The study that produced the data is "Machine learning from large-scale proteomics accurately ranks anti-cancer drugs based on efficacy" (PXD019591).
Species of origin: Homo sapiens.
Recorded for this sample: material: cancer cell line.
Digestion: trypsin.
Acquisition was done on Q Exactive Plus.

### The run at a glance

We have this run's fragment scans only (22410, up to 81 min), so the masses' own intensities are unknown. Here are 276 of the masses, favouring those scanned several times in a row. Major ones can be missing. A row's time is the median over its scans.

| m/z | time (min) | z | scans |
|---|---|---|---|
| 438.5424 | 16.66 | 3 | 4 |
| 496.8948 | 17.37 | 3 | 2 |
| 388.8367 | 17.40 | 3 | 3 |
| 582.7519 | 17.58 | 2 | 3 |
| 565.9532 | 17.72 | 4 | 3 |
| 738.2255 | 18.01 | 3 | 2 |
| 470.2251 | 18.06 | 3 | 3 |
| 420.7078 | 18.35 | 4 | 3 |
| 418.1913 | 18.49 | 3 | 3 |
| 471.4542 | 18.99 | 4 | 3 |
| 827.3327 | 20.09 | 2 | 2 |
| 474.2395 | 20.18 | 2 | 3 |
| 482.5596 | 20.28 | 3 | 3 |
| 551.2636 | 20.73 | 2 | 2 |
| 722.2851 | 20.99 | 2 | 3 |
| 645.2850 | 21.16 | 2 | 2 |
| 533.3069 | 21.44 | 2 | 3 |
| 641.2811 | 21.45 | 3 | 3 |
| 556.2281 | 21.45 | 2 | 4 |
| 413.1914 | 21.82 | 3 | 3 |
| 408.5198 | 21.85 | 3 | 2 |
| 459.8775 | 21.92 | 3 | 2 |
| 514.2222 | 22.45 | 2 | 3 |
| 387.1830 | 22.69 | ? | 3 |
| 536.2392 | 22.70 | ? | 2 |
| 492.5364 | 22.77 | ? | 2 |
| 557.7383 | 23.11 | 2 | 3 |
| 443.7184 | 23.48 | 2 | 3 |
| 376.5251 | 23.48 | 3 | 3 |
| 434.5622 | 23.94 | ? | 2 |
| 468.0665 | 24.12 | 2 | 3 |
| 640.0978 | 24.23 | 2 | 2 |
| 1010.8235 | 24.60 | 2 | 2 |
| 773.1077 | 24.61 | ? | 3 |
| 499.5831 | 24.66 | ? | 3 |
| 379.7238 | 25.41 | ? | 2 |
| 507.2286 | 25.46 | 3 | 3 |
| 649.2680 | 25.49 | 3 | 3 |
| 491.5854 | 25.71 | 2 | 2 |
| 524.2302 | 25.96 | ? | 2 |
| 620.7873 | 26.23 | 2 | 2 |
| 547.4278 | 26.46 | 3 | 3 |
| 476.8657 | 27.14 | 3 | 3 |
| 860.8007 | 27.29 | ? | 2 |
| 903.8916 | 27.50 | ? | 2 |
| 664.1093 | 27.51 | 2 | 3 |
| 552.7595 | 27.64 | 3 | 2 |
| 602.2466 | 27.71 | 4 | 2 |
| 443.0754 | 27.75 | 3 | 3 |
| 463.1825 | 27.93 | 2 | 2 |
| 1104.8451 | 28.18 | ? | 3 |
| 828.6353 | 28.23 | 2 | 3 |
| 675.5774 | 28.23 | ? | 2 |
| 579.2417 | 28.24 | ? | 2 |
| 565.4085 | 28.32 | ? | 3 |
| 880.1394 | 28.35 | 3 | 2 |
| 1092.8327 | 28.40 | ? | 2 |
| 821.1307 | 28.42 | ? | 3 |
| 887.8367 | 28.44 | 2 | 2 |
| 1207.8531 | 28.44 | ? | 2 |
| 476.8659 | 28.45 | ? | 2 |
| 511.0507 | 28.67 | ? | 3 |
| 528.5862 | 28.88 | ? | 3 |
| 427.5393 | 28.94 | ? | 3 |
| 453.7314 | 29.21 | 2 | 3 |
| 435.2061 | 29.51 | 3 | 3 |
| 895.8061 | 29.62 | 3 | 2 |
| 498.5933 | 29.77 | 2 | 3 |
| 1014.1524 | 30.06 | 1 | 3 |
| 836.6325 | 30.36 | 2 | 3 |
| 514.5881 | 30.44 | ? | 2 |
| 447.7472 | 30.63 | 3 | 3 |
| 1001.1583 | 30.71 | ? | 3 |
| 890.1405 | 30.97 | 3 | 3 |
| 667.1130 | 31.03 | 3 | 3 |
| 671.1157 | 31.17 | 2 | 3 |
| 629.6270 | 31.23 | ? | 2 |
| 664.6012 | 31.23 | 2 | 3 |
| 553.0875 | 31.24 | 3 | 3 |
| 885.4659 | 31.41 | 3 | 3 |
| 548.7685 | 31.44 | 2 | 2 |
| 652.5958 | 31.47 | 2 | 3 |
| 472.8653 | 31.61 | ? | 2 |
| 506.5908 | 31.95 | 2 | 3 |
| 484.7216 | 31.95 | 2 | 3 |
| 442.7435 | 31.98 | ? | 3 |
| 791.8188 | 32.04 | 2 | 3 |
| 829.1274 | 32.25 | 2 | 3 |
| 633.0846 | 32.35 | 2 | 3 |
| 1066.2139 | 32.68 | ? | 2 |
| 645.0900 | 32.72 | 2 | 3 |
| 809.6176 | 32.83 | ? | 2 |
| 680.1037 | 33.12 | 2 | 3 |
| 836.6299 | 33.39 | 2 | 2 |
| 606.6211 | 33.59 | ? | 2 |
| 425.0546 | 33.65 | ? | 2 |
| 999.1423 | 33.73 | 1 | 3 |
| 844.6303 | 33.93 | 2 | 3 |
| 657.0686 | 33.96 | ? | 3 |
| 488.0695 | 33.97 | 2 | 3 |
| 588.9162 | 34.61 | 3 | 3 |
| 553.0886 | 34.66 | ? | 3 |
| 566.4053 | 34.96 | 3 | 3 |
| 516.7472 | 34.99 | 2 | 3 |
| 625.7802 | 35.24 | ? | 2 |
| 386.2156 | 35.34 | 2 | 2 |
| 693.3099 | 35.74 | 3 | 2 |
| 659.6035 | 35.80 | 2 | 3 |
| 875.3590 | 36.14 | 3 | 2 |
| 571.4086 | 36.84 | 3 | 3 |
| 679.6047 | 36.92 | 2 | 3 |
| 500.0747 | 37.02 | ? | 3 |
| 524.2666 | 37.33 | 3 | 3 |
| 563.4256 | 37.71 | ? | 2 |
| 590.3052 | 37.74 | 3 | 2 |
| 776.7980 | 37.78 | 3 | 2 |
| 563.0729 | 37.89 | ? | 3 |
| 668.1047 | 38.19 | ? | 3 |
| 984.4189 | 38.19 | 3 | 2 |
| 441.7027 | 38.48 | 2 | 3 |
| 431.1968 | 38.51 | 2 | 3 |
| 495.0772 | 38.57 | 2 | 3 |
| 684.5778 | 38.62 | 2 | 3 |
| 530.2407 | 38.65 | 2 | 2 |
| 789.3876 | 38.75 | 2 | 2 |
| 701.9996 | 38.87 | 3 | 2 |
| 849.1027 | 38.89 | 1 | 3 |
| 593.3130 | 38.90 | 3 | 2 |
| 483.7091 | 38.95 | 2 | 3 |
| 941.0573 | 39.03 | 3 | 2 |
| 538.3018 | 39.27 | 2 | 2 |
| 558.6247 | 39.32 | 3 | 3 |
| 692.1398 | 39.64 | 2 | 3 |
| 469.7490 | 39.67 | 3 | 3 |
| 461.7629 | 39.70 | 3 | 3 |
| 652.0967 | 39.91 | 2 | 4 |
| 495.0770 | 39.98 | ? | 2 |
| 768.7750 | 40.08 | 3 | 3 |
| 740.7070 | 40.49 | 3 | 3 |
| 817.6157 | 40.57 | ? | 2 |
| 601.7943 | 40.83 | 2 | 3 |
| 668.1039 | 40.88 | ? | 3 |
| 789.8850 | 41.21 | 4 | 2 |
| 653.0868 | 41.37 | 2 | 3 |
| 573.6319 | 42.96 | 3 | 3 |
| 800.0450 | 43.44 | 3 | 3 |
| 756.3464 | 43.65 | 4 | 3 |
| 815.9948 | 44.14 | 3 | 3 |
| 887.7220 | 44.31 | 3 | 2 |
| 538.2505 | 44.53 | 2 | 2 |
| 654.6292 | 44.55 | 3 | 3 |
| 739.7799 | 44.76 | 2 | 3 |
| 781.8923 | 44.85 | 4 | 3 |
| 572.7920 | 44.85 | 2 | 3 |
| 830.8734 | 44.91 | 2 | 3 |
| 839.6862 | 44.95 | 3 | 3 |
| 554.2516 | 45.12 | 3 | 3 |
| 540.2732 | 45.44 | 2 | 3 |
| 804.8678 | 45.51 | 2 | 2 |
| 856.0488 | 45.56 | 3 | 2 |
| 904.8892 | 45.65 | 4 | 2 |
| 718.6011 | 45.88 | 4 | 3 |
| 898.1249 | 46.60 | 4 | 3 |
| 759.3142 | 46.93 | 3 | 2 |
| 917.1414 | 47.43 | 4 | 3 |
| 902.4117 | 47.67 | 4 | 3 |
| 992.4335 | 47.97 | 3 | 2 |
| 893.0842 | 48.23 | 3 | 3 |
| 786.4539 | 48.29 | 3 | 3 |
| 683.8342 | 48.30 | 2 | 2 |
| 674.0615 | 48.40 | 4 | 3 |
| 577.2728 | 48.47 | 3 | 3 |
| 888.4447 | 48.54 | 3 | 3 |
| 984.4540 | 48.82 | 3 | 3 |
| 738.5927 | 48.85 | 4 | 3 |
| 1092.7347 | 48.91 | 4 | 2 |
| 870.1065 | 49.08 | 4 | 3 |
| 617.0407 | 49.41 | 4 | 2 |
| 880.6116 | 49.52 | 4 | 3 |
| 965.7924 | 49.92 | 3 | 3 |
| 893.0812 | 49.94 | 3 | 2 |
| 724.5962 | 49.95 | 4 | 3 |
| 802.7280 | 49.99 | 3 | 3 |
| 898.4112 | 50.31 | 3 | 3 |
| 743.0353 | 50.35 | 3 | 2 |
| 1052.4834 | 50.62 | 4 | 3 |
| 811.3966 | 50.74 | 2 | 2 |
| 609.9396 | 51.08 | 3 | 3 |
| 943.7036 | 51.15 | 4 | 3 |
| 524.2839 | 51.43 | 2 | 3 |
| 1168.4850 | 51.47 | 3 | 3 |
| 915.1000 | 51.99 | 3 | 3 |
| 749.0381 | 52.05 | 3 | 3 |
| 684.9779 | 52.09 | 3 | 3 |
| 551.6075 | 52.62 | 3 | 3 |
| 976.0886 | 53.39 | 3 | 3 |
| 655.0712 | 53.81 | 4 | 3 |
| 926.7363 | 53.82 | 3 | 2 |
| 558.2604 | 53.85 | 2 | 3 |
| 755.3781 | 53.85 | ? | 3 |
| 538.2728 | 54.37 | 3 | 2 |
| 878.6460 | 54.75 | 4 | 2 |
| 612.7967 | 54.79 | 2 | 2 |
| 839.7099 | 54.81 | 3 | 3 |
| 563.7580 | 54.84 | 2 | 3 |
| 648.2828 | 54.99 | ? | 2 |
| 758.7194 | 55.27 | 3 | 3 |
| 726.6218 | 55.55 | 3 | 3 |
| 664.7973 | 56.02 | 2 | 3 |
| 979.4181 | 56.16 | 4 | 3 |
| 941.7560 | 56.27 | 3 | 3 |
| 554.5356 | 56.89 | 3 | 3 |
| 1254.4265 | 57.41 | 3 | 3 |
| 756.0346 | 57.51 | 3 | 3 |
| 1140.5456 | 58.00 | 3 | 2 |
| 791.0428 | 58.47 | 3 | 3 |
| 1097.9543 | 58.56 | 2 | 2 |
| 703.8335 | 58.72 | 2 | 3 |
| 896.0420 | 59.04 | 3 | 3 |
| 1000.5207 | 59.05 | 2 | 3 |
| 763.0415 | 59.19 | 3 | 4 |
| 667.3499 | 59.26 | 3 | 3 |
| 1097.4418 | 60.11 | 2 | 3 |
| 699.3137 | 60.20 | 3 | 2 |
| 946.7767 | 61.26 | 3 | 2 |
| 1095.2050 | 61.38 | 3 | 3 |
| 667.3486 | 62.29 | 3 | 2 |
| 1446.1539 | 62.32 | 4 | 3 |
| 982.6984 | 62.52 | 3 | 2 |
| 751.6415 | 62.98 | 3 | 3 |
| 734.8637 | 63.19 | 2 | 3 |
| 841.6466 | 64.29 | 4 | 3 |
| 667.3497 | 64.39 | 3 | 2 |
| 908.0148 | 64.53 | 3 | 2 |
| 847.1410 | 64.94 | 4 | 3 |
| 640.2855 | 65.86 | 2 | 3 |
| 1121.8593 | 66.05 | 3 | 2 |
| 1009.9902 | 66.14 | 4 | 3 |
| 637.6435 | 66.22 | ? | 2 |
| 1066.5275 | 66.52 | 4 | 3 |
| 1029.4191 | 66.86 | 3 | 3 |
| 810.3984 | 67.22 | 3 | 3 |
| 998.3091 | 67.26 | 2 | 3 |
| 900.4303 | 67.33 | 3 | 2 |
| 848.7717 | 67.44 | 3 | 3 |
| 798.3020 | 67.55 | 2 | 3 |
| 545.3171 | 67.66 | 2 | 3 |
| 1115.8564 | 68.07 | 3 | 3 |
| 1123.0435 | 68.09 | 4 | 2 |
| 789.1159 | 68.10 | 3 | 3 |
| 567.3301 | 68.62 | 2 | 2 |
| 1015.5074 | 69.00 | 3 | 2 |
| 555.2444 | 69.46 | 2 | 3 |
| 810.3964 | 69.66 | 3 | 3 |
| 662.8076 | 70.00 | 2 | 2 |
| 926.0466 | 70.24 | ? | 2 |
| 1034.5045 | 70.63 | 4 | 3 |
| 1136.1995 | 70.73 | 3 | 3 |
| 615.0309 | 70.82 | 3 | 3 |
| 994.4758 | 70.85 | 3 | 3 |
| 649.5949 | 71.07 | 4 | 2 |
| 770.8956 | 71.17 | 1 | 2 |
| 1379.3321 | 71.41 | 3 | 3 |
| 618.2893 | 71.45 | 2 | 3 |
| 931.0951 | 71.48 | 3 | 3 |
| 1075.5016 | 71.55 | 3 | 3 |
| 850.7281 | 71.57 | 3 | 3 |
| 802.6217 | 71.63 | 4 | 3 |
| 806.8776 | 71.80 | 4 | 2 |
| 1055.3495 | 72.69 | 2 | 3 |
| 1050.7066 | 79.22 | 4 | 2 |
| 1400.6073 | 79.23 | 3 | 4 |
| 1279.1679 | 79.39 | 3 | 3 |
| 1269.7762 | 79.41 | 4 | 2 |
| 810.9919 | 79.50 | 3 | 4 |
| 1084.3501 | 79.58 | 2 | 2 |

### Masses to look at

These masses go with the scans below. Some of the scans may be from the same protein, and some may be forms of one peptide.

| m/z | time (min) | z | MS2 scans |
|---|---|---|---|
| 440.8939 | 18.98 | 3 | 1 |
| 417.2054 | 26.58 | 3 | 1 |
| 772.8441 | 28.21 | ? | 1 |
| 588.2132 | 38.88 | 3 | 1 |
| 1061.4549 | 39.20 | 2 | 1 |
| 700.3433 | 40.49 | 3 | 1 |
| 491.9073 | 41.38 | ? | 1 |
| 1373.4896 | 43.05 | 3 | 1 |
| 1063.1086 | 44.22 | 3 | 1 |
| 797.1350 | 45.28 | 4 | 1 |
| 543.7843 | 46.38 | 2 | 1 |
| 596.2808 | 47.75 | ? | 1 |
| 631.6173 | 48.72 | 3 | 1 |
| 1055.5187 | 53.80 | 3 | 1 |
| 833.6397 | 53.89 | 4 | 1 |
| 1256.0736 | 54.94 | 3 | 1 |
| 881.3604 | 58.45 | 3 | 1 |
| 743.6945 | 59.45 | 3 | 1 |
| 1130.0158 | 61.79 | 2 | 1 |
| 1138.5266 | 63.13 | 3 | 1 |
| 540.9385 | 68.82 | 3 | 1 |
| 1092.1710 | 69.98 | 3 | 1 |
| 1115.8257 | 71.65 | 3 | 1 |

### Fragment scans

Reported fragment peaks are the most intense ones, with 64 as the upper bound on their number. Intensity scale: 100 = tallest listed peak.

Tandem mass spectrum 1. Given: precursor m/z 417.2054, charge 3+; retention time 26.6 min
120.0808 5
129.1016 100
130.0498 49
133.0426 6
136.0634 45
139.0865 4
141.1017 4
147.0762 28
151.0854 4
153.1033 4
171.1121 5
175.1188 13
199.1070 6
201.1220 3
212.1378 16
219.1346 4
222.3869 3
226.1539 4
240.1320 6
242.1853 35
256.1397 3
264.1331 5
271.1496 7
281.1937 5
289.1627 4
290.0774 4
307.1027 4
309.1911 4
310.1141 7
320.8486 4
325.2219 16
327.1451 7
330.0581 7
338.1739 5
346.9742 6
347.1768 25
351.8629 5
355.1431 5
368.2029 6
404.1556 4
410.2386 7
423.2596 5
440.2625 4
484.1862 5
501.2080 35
Best match: LKT(ph)PTKPPC(cam)Q
Reliability: 0.90
Alternative assignments: LKTPT(ph)KPPC(cam)Q, probability 0.05
These differ only in where the modification sits.
Fragment matches for the leading candidate:
130.0498,y1-NH3
242.1853,b2
501.2080,y4
147.0762,y1
325.2219,b3-H3PO4
133.0426,imm. C(cam)
484.1862,y4-NH3
423.2596,b8-H3PO4^2+
355.1431,internal PPC(cam)
404.1556,y3
290.0774,y2-NH3
307.1027,y2

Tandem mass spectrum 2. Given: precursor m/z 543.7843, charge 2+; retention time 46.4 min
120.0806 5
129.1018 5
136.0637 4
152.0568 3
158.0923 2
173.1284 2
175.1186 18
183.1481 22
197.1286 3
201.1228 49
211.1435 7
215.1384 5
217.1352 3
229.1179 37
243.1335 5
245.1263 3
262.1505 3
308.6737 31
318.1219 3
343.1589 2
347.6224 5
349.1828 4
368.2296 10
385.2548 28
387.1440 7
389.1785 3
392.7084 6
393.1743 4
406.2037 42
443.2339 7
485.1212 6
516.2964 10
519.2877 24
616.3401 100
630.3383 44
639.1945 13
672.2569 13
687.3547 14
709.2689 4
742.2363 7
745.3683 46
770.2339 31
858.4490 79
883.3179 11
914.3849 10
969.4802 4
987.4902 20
Best match: VELDNMPLR
Reliability: 0.99
Fragment matches:
858.4490,y7
201.1228,a2
745.3683,y6
630.3383,y5
229.1179,b2
385.2548,y3
183.1481,internal PL-CO
987.4902,y8
175.1186,y1
368.2296,y3-NH3
516.2964,y4
211.1435,internal PL
243.1335,internal EL
215.1384,internal EL-CO
969.4802,y8-H2O
343.1589,internal LDN
158.0923,y1-NH3

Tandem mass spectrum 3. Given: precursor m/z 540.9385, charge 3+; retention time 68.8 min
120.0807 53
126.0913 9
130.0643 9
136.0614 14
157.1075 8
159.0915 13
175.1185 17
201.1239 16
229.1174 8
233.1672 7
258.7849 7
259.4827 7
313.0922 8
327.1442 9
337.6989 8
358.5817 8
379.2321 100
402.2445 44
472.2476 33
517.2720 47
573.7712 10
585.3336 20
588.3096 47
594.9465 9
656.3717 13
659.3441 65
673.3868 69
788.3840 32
Best match: VEWSAFLEAADNLR
Reliability: 0.99
Fragment matches:
659.3441,y6
120.0807,imm. F
517.2720,y4
588.3096,y5
402.2445,y3
788.3840,y7
175.1185,y1
201.1239,a2
159.0915,imm. W
229.1174,b2
157.1075,y1-H2O

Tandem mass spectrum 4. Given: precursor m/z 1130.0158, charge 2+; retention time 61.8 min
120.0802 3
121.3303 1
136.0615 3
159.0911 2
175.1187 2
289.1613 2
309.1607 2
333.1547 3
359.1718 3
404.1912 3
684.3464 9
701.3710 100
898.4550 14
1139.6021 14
Best match: FGQAATM(ox)EGIGAIGGT(ph)PPAFNR
Reliability: 0.90
Fragment matches:
701.3710,y6
1139.6021,y12-H3PO4
898.4550,y9-H3PO4
684.3464,y6-NH3
120.0802,imm. F
333.1547,b3
404.1912,b4
289.1613,y2
175.1187,y1

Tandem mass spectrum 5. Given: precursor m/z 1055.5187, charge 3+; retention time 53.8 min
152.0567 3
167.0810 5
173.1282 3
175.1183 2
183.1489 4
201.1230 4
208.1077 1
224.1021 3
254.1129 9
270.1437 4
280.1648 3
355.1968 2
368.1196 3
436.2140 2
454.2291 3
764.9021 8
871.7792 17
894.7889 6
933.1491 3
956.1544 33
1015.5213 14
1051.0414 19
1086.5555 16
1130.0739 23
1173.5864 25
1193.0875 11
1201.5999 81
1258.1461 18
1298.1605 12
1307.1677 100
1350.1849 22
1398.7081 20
Best match: SLS(ph)PSPLGSSAASTALERPSFLSQTGHGVSR
Reliability: 0.85
Alternative assignments: anything else, probability 0.15
Fragment matches:
1307.1677,y26^2+
1173.5864,y23^2+
1130.0739,y22^2+
1051.0414,y20^2+
1086.5555,y21^2+
1015.5213,y19^2+
1298.1605,y26-H2O^2+
1193.0875,y24-H2O^2+
764.9021,y14^2+
201.1230,b2
270.1437,b3-H3PO4
933.1491,y28^3+
173.1282,a2
454.2291,b5-H3PO4
368.1196,b3
175.1183,y1
355.1968,internal SPLG

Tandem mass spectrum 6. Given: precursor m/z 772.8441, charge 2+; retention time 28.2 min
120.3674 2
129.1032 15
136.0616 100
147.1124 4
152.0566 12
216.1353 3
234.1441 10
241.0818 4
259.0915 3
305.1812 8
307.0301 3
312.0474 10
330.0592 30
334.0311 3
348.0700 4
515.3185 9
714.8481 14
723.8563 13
Best match: (ac)-SESSSKS(ph)SQPLASK
Reliability: 0.25
Alternative assignments: (ac)-SESSSKSS(ph)QPLASK, probability 0.25; (ac)-SESSS(ph)KSSQPLASK, probability 0.15; (ac)-SESS(ph)SKSSQPLASK, probability 0.15; anything else, probability 0.20
These differ only in where the modification sits.
Fragment matches for the leading candidate:
129.1032,y1-H2O
723.8563,precursor-H3PO4^2+
234.1441,y2
515.3185,y5
305.1812,y3
241.0818,b2-H2O
147.1124,y1
259.0915,b2
216.1353,y2-H2O

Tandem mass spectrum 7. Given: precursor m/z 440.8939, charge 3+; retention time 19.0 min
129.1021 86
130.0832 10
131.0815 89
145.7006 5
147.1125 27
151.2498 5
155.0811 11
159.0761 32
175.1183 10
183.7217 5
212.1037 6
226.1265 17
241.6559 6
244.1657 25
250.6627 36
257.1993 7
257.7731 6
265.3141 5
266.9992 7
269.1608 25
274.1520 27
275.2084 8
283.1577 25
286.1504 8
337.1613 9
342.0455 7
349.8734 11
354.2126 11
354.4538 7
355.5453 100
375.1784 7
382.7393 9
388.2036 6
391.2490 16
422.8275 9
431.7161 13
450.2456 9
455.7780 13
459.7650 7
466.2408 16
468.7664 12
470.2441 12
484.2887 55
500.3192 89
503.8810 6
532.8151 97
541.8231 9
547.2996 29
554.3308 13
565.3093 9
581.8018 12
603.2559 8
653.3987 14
Best match: SAPGGGS(ph)KVPQKK
Reliability: 0.99
Fragment matches:
532.8151,y11-H3PO4^2+
500.3192,y4
131.0815,a2
129.1021,y1-H2O
484.2887,y10-H3PO4^2+
250.6627,y4^2+
159.0761,b2
147.1125,y1
455.7780,y9-H3PO4^2+
581.8018,y11^2+
354.2126,internal PQK
155.0811,internal PG
275.2084,y2
257.1993,y2-H2O
212.1037,internal PGG
388.2036,y11^3+

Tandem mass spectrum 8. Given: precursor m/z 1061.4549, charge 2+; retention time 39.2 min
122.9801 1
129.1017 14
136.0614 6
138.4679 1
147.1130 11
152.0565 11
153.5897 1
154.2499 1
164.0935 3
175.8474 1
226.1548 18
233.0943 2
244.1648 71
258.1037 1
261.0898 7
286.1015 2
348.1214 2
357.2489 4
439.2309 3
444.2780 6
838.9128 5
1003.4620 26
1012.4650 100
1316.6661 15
Best match: MESSFGS(ph)PSKQESSESLPK
Reliability: 0.60
Alternative assignments: MESS(ph)FGSPSKQESSESLPK, probability 0.30
These differ only in where the modification sits.
Fragment matches for the leading candidate:
1012.4650,precursor-H3PO4^2+
244.1648,y2
226.1548,y2-H2O
1316.6661,y12
129.1017,y1-H2O
147.1130,y1
261.0898,b2
444.2780,y4
838.9128,y16-H3PO4^2+
357.2489,y3
348.1214,b3
233.0943,a2

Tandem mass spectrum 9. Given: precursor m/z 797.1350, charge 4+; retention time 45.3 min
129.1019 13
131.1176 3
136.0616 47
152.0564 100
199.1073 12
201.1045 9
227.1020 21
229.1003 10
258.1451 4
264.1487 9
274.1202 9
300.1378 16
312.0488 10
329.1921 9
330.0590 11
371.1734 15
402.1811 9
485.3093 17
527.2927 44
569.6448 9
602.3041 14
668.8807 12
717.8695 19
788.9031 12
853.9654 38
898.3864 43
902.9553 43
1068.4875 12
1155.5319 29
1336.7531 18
Best match: ARGPEEEEIGSPEPMAAPASASQKLS(ph)PLQK
Reliability: 0.45
Alternative assignments: ARGPEEEEIGSPEPMAAPAS(ph)ASQKLSPLQK, probability 0.10; ARGPEEEEIGSPEPMAAPASAS(ph)QKLSPLQK, probability 0.05; anything else, probability 0.40
These differ only in where the modification sits.
Fragment matches for the leading candidate:
902.9553,y17^2+
898.3864,b8
853.9654,y17-H3PO4^2+
1155.5319,b11
227.1020,internal PE
717.8695,y13^2+
1336.7531,y13-H3PO4
485.3093,y4
300.1378,internal PMA
371.1734,internal PMAA
602.3041,y17^3+
129.1019,y1-H2O
668.8807,y13-H3PO4^2+
199.1073,internal PE-CO
788.9031,y15^2+
1068.4875,b10
229.1003,internal PM
201.1045,internal PM-CO
274.1202,internal MAA
258.1451,y2-NH3

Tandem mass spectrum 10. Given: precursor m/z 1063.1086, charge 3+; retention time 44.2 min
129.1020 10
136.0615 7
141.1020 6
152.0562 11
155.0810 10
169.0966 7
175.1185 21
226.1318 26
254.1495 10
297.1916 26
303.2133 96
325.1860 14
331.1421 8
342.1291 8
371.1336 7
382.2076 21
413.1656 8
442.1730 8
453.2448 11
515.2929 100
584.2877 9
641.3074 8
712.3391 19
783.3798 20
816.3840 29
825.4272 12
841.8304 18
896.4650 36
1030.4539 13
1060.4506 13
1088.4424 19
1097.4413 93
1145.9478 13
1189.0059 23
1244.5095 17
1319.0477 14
Best match: no peptide assigned

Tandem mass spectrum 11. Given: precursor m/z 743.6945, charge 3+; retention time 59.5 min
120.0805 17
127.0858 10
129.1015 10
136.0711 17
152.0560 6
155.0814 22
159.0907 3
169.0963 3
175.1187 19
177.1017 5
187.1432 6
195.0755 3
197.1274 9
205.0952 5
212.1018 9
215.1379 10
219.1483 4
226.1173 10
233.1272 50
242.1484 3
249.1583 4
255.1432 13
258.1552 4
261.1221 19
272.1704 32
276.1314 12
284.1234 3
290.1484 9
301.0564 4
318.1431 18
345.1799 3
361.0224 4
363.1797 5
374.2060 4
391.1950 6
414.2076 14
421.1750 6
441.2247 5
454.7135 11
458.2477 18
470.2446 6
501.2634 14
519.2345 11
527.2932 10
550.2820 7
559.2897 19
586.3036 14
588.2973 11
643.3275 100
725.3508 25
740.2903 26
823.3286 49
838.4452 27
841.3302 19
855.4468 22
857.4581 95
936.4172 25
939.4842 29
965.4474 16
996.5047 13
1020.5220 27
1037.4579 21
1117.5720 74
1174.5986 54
Best match: RTSS(ph)LDTITGPYLTGQWPR
Reliability: 0.65
Alternative assignments: RTS(ph)SLDTITGPYLTGQWPR, probability 0.30
These differ only in where the modification sits.
Fragment matches for the leading candidate:
643.3275,y5
857.4581,y7
1117.5720,y9
1174.5986,y10
233.1272,internal PY-CO
823.3286,b7-H2O
272.1704,y2
1020.5220,y8
740.2903,b6
936.4172,b8-H2O
155.0814,internal GP
1037.4579,b9-H2O
175.1187,y1
841.3302,b7
559.2897,y9^2+
261.1221,internal PY
318.1431,internal GPY
458.2477,y3
414.2076,b4-H3PO4
586.3036,y4
255.1432,y2-NH3
519.2345,b9-H2O^2+
127.0858,internal GP-CO
215.1379,internal TI
527.2932,b5-H3PO4
197.1274,internal TI-H2O
550.2820,y9-H2O^2+
421.1750,b7^2+
187.1432,internal TI-CO
441.2247,y3-NH3
374.2060,internal PYL
258.1552,b2
159.0907,imm. W

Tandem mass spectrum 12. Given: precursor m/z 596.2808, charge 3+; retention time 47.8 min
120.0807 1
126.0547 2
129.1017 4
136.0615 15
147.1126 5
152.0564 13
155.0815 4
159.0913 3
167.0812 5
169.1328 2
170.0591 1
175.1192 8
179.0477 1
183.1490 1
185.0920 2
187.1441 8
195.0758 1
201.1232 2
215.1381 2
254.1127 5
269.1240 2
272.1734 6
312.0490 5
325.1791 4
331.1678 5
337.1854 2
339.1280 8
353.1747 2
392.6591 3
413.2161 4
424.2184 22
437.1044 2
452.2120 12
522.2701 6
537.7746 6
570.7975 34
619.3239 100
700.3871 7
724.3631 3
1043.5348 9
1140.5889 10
Best match: DS(ph)PGIPPSANAHQLFR
Reliability: 0.90
Fragment matches:
619.3239,y11^2+
570.7975,y10^2+
452.2120,b5-H3PO4
1140.5889,y10
1043.5348,y9
339.1280,b4-H3PO4
175.1192,y1
700.3871,y5
522.2701,y9^2+
167.0812,internal PS-H2O
155.0815,internal PG
437.1044,b4
185.0920,internal PS
120.0807,imm. F

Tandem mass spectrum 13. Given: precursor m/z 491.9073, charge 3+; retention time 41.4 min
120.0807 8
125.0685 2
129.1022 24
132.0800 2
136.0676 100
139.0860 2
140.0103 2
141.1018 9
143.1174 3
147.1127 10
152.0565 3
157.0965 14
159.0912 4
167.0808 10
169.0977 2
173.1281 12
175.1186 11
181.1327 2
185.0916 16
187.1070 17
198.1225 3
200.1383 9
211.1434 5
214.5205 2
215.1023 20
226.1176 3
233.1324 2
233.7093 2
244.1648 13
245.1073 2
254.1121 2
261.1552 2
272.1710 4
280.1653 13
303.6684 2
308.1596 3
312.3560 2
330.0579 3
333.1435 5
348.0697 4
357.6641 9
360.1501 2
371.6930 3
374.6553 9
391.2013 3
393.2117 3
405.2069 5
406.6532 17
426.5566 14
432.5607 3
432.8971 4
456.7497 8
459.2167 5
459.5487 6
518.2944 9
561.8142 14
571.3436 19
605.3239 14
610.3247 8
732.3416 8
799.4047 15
Best match: S(ph)PSPLLGHSLGNSK
Reliability: 0.50
Alternative assignments: SPS(ph)PLLGHSLGNSK, probability 0.45
These differ only in where the modification sits.
Fragment matches for the leading candidate:
129.1022,y1-H2O
799.4047,y8
605.3239,y6
561.8142,y11^2+
147.1127,y1
167.0808,b2-H3PO4
518.2944,y5
456.7497,y9^2+
732.3416,b7
405.2069,y4
371.6930,y7^2+
391.2013,y8-H2O^2+
254.1121,b3-H3PO4
140.0103,a1

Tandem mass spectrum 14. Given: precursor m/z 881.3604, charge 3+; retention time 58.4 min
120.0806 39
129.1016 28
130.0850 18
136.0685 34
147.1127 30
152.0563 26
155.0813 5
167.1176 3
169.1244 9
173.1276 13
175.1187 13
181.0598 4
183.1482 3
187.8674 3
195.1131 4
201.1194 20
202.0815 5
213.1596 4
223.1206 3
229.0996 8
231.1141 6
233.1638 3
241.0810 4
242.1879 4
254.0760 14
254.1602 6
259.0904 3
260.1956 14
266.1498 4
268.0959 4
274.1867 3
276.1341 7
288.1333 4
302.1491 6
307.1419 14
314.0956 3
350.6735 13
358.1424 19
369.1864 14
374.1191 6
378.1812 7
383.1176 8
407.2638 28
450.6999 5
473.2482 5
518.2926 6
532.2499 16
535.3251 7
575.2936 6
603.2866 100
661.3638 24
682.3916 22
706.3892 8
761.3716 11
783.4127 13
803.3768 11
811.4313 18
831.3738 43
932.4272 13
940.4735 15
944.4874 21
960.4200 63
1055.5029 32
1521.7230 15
Best match: RPDYAPMESS(ph)DEEDEEFQFIK
Reliability: 0.65
Alternative assignments: RPDYAPMES(ph)SDEEDEEFQFIK, probability 0.30
These differ only in where the modification sits.
Fragment matches for the leading candidate:
603.2866,b5
960.4200,b8
831.3738,b7
120.0806,imm. F
1055.5029,y8
147.1127,y1
129.1016,y1-H2O
407.2638,y3
682.3916,y5
358.1424,internal PME
811.4313,y6
130.0850,y1-NH3
532.2499,b4
940.4735,y7
369.1864,b3
260.1956,y2
350.6735,b6^2+
932.4272,a8
229.0996,internal PM
535.3251,y4
276.1341,internal FQ
374.1191,internal DEE
575.2936,a5
518.2926,y4-NH3
254.1602,b2
302.1491,b5^2+
242.1879,y2-H2O
241.0810,internal EE-H2O
259.0904,internal EE

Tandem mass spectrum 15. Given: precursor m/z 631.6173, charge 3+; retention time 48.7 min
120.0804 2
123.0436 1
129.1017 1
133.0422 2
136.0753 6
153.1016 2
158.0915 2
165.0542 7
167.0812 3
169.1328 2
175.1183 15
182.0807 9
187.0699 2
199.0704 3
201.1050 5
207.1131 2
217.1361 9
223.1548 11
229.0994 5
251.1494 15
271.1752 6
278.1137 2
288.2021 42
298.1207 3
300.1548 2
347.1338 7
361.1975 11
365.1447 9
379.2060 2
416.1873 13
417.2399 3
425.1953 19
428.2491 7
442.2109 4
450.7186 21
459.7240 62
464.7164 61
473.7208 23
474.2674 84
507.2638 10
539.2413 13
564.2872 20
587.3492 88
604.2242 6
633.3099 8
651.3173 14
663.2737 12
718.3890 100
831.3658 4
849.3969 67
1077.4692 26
Best match: HLQQGSES(ph)PMMIGELR
Reliability: 0.98
Fragment matches:
718.3890,y6
587.3492,y5
474.2674,y4
288.2021,y2
1077.4692,b10-H3PO4
473.7208,b9-H3PO4^2+
564.2872,b5
425.1953,b8-H3PO4^2+
175.1183,y1
251.1494,b2
651.3173,b6
539.2413,b10-H3PO4^2+
223.1548,a2
361.1975,b3-H2O
507.2638,b4
633.3099,b6-H2O
271.1752,y2-NH3
229.0994,internal PM
201.1050,internal PM-CO
417.2399,y3
379.2060,b3
187.0699,internal GE
300.1548,internal IGE
158.0915,y1-NH3

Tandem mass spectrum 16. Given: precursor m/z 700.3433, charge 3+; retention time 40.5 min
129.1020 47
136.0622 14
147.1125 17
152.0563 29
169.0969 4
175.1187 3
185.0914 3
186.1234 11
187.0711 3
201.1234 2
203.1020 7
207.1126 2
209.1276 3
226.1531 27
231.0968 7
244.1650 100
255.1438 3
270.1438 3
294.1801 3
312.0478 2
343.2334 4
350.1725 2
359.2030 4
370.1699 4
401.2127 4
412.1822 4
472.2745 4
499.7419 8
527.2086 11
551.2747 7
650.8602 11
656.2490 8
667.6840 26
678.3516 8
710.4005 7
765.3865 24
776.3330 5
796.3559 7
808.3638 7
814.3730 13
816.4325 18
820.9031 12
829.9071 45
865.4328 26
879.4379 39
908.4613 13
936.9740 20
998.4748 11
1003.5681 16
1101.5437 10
Best match: KGS(ph)DALRPPVPQGEDEVPK
Reliability: 0.99
Fragment matches:
244.1650,y2
129.1020,y1-H2O
829.9071,b16-H3PO4^2+
879.4379,b17-H3PO4^2+
226.1531,y2-H2O
667.6840,precursor-H3PO4^3+
865.4328,y16-NH3^2+
765.3865,b15-H3PO4^2+
936.9740,y18-H3PO4^2+
816.4325,y15^2+
147.1125,y1
1003.5681,b10-H3PO4
814.3730,b15^2+
908.4613,y17-H3PO4^2+
186.1234,b2
998.4748,y9
527.2086,internal PQGED
1101.5437,b10
656.2490,internal PQGEDE
499.7419,y9^2+
808.3638,b7
551.2747,b10^2+
472.2745,y4
370.1699,b4-H3PO4
412.1822,internal PQGE
343.2334,y3
169.0969,b2-NH3
255.1438,b3-H3PO4
294.1801,internal PPV
187.0711,internal DA

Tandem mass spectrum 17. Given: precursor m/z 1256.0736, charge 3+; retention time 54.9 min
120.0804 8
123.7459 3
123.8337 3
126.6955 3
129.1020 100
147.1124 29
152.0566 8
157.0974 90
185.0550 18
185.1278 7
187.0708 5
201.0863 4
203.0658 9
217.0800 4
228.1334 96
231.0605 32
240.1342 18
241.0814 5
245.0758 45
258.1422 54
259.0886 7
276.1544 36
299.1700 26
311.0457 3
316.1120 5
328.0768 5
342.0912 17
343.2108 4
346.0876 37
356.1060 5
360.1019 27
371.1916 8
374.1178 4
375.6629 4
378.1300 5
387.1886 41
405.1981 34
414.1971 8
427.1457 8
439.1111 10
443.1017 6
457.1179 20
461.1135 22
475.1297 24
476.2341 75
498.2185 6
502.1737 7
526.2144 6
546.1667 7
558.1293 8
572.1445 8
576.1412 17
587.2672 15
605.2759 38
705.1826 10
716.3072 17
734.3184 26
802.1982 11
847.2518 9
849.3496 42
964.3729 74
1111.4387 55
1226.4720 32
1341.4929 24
Best match: (carb)-LAADEDDDDDDEEDDDEDDDDDDFDDEEAEEK
Reliability: 0.35
Alternative assignments: anything else, probability 0.65
Fragment matches:
129.1020,a1
228.1334,b2
157.0974,b1
476.2341,y4
964.3729,y8
1111.4387,y9
258.1422,y2-H2O
245.0758,internal DE
849.3496,y7
387.1886,y3-H2O
605.2759,y5
346.0876,internal DDD
276.1544,y2
405.1981,y3
231.0605,internal DD
1226.4720,y10
147.1124,y1
360.1019,internal DED
299.1700,b3
734.3184,y6
1341.4929,y11
475.1297,internal DEDD
461.1135,internal DDDD
342.0912,internal DED-H2O
716.3072,y6-H2O
587.2672,y5-H2O
203.0658,internal DD-CO
120.0804,imm. F
414.1971,b4
378.1300,internal DDF
316.1120,internal ADE
356.1060,internal DEE-H2O
187.0708,internal AD
374.1178,internal DEE
217.0800,internal DE-CO
201.0863,internal EA

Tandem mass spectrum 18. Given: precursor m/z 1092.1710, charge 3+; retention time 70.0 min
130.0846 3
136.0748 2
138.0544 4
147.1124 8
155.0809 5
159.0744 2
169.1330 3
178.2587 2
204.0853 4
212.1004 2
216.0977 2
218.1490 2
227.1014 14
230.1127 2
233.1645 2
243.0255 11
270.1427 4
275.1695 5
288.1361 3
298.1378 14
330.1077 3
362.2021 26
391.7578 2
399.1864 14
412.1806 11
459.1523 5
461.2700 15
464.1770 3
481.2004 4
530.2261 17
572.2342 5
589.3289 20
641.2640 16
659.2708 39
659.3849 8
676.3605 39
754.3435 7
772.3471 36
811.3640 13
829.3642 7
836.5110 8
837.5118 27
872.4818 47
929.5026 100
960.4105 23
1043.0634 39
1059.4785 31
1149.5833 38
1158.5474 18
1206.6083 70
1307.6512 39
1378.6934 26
Best match: S(ph)LSEMEIGMVVGGPEASAAATGGYGPVSGAVSGAK
Reliability: 0.70
Alternative assignments: SLS(ph)EMEIGMVVGGPEASAAATGGYGPVSGAVSGAK, probability 0.30
These differ only in where the modification sits.
Fragment matches for the leading candidate:
929.5026,y11
1206.6083,y14
872.4818,y10
676.3605,y8
659.2708,b6-H3PO4
1307.6512,y15
1149.5833,y13
772.3471,b7-H3PO4
1059.4785,b10-H3PO4
1378.6934,y16
362.2021,y4
960.4105,b9-H3PO4
589.3289,y7
1158.5474,b11-H3PO4
530.2261,b5-H3PO4
461.2700,y5
227.1014,internal PE
399.1864,b4-H3PO4
298.1378,internal PEA
147.1124,y1
275.1695,y3
155.0809,internal GP
270.1427,b3-H3PO4
130.0846,y1-NH3
288.1361,internal GMV
159.0744,internal AS
218.1490,y2
136.0748,imm. Y
230.1127,internal ASA
212.1004,internal GGP
216.0977,internal TGG

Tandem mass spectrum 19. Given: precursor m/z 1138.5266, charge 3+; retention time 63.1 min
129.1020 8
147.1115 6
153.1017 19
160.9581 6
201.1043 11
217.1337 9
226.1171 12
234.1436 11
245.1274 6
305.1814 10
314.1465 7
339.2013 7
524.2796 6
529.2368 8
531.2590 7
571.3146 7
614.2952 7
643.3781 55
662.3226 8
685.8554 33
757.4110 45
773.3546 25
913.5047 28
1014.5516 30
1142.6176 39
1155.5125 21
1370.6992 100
Best match: MGITGNTS(ph)PFGQPFSQAGGQPMGATGVNPQLASK
Reliability: 0.65
Alternative assignments: MGITGNTSPFGQPFS(ph)QAGGQPMGATGVNPQLASK, probability 0.10; MGIT(ph)GNTSPFGQPFSQAGGQPMGATGVNPQLASK, probability 0.10; MGITGNT(ph)SPFGQPFSQAGGQPMGATGVNPQLASK, probability 0.10
These differ only in where the modification sits.
Fragment matches for the leading candidate:
1370.6992,y14
643.3781,y6
757.4110,y7
1142.6176,y12
685.8554,y14^2+
1014.5516,y10
913.5047,y9
226.1171,internal QP
234.1436,y2
305.1814,y3
217.1337,internal PF-CO
129.1020,y1-H2O
314.1465,internal QAGG
339.2013,internal PQL
147.1115,y1
245.1274,internal PF

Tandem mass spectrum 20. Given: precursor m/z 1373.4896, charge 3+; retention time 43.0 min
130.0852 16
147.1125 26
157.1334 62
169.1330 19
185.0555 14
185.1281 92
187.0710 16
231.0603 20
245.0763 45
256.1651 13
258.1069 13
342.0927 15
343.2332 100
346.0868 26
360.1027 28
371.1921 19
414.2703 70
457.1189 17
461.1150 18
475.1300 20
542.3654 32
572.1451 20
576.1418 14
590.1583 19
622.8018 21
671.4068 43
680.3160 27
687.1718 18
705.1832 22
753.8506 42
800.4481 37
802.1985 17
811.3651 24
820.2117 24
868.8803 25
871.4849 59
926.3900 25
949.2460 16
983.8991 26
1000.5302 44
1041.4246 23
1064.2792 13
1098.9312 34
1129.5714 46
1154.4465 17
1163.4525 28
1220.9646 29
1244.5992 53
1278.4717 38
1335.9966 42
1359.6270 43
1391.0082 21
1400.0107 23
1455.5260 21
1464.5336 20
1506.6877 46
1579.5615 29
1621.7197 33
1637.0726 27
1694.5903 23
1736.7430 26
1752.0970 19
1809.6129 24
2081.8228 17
Best match: LAADEDDDDDDEEDDDEDDDDDDFDDEEAEEKAPVK
Reliability: 0.99
Fragment matches:
343.2332,y3
185.1281,b2
414.2703,y4
157.1334,a2
871.4849,y8
1244.5992,y11
1129.5714,y10
1506.6877,y13
245.0763,internal DE
1000.5302,y9
671.4068,y6
1359.6270,y12
753.8506,y13^2+
1335.9966,y23^2+
1278.4717,y22^2+
800.4481,y7
1098.9312,y19^2+
1621.7197,y14
542.3654,y5
1220.9646,y21^2+
360.1027,internal DED
1163.4525,y20^2+
680.3160,y12^2+
147.1125,y1
1736.7430,y15
346.0868,internal DDD
983.8991,y17^2+
868.8803,y15^2+
926.3900,y16^2+
811.3651,y14^2+
1041.4246,y18^2+
622.8018,y11^2+
475.1300,internal DEDD
231.0603,internal DD
371.1921,b4
461.1150,internal DDDD
2081.8228,y18
1154.4465,y20-H2O^2+
130.0852,y1-NH3
187.0710,internal AD
342.0927,internal DED-H2O
258.1069,internal AAD
256.1651,b3

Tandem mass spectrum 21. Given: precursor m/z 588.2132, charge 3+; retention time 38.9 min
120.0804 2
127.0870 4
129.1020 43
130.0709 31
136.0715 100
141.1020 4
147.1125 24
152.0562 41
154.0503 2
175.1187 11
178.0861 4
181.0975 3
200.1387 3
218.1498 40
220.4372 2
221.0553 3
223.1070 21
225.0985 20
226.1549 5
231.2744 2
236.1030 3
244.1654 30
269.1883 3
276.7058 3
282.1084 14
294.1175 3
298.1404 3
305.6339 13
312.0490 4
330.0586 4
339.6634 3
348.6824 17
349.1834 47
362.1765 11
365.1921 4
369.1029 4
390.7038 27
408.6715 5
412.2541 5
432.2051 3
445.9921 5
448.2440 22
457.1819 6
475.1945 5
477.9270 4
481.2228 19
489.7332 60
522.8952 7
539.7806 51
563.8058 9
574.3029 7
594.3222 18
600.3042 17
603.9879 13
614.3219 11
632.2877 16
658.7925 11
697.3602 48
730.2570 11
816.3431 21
Best match: YSHSYLS(ph)DS(ph)DTEAK
Reliability: 0.70
Alternative assignments: YSHSY(ph)LSDS(ph)DTEAK, probability 0.05; anything else, probability 0.25
These differ only in where the modification sits.
Fragment matches for the leading candidate:
129.1020,y1-H2O
218.1498,y2
147.1125,y1
448.2440,y4
223.1070,a2
632.2877,y6-H3PO4
730.2570,y6
457.1819,b4-H2O
475.1945,b4
200.1387,y2-H2O

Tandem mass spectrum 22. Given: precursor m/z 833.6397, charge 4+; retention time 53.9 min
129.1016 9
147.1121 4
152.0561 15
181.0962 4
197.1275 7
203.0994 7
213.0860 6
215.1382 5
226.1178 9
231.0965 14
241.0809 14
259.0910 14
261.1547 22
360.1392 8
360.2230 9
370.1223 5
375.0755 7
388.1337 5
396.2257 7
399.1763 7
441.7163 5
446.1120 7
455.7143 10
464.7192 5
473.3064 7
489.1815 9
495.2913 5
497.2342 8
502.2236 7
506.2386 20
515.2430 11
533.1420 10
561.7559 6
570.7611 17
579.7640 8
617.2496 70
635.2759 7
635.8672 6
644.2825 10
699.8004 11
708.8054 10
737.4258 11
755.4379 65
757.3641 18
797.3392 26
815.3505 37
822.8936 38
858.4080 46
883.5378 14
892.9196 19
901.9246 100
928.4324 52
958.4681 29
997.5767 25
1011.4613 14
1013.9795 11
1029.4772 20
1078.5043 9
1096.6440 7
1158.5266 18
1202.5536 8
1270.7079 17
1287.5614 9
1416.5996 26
Best match: SREEDPTLTEEEISAMY(ph)SSVNKPGQLVNK
Reliability: 0.99
Fragment matches:
901.9246,y16^2+
617.2496,b5
755.4379,y7
928.4324,b8
858.4080,y15^2+
822.8936,y14^2+
815.3505,b7
958.4681,y17^2+
1416.5996,b12
797.3392,b7-H2O
997.5767,y9
261.1547,y2
506.2386,b9-H2O^2+
1029.4772,b9
892.9196,y16-H2O^2+
757.3641,y13^2+
1158.5266,b10
570.7611,b10-H2O^2+
1270.7079,y12
259.0910,internal EE
241.0809,internal EE-H2O
1011.4613,b9-H2O
883.5378,y8
231.0965,internal TE
515.2430,b9^2+
699.8004,b12-H2O^2+
1013.9795,y18-H2O^2+
455.7143,b8-H2O^2+
533.1420,internal SAMY(ph)
708.8054,b12^2+
644.2825,b11^2+
1287.5614,b11
489.1815,internal TEEE
360.2230,y3
129.1016,y1-H2O
1078.5043,y19-H2O^2+
579.7640,b10^2+
360.1392,internal TEE
1202.5536,y21^2+
375.0755,internal MY(ph)
635.2759,b11-H2O^2+
473.3064,y4
399.1763,b7-H2O^2+
1096.6440,y10
396.2257,internal PGQL
197.1275,internal TL-H2O
446.1120,internal AMY(ph)
502.2236,b4
213.0860,internal DP
464.7192,b8^2+
495.2913,internal PGQLV
370.1223,internal EEE-H2O
215.1382,internal TL
388.1337,internal EEE
147.1121,y1

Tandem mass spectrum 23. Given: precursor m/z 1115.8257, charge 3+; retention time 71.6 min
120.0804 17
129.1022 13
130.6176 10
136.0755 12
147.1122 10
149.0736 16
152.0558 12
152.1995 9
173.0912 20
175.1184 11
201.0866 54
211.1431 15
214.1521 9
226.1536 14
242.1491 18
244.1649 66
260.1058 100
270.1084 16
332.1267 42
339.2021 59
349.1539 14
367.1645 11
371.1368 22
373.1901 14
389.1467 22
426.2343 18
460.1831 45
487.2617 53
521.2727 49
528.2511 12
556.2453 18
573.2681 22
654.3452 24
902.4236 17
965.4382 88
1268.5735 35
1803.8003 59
Best match: AEMQLMSPLQISDPFGSFPHS(ph)PTMDNYPK
Reliability: 0.90
Fragment matches:
260.1058,internal MQ
965.4382,y8
244.1649,y2
339.2021,internal PLQ
1803.8003,y16-H3PO4
201.0866,b2
521.2727,y4
460.1831,b4
332.1267,b3
1268.5735,y11-H3PO4
654.3452,internal PLQISD
371.1368,internal EMQ-H2O
573.2681,b5
389.1467,internal EMQ
173.0912,a2
242.1491,internal QL
426.2343,internal SPLQ
556.2453,b5-NH3
120.0804,imm. F
211.1431,internal PL
226.1536,y2-H2O
373.1901,internal MQL
129.1022,y1-H2O
136.0755,imm. Y
147.1122,y1

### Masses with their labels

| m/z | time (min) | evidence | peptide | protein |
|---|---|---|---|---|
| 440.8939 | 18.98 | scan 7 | SAPGGGS(ph)KVPQKK | NPM1 |
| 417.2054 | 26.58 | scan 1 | LKT(ph)PTKPPC(cam)Q (site uncertain) | EP400 |
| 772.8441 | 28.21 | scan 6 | (ac)-SESSSKS(ph)SQPLASK (only a guess) | HMGA1, if the peptide is right |
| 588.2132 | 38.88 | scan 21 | YSHSYLS(ph)DS(ph)DTEAK (uncertain) | MYO18A, if the peptide is right |
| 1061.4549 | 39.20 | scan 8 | MESSFGS(ph)PSKQESSESLPK (site uncertain) | ATF7IP |
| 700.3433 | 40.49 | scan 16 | KGS(ph)DALRPPVPQGEDEVPK | EHBP1L1 |
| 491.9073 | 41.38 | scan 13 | S(ph)PSPLLGHSLGNSK (site uncertain) | MAST4 |
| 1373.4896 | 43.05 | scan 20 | LAADEDDDDDDEEDDDEDDDDDDFDDEEAEEKAPVK | NPM1 |
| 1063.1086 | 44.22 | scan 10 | unknown | - |
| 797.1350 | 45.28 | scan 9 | ARGPEEEEIGSPEPMAAPASASQKLS(ph)PLQK (only a guess) | KIF22, if the peptide is right |
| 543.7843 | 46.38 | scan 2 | VELDNMPLR | NONO |
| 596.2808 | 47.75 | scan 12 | DS(ph)PGIPPSANAHQLFR | RPS6KA3 |
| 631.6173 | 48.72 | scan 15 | HLQQGSES(ph)PMMIGELR | USP24 |
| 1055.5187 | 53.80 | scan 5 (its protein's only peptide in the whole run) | SLS(ph)PSPLGSSAASTALERPSFLSQTGHGVSR | FCHO1 (rests on one peptide) |
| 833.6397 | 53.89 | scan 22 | SREEDPTLTEEEISAMY(ph)SSVNKPGQLVNK | PAG1 |
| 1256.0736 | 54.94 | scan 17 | (carb)-LAADEDDDDDDEEDDDEDDDDDDFDDEEAEEK (only a guess) | NPM1, if the peptide is right |
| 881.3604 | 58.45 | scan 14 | RPDYAPMESS(ph)DEEDEEFQFIK (site uncertain) | MFAP1 |
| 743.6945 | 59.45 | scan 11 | RTSS(ph)LDTITGPYLTGQWPR (site uncertain) | GLCCI1 |
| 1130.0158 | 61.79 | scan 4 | FGQAATM(ox)EGIGAIGGT(ph)PPAFNR | NONO |
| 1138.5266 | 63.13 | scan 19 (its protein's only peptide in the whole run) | MGITGNTS(ph)PFGQPFSQAGGQPMGATGVNPQLASK (site uncertain) | CREBBP (rests on one peptide) |
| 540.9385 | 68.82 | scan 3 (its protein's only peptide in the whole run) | VEWSAFLEAADNLR | TRMT112 (rests on one peptide) |
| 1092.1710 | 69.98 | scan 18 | S(ph)LSEMEIGMVVGGPEASAAATGGYGPVSGAVSGAK (site uncertain) | SRF |
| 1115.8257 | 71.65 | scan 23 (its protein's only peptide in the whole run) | AEMQLMSPLQISDPFGSFPHS(ph)PTMDNYPK | EGR1 (rests on one peptide) |

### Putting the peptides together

- Scans 2 and 4: 2 peptides of Non-POU domain-containing octamer-binding protein (NONO, Q15233). These scans cover residues 127-135 and 435-456 of its 471 residues.
- Scans 7 and 20: 2 peptides of Nucleophosmin (NPM1, P06748). These scans cover residues 143-155 and 158-193 of its 294 residues. Scan 17 may belong here too.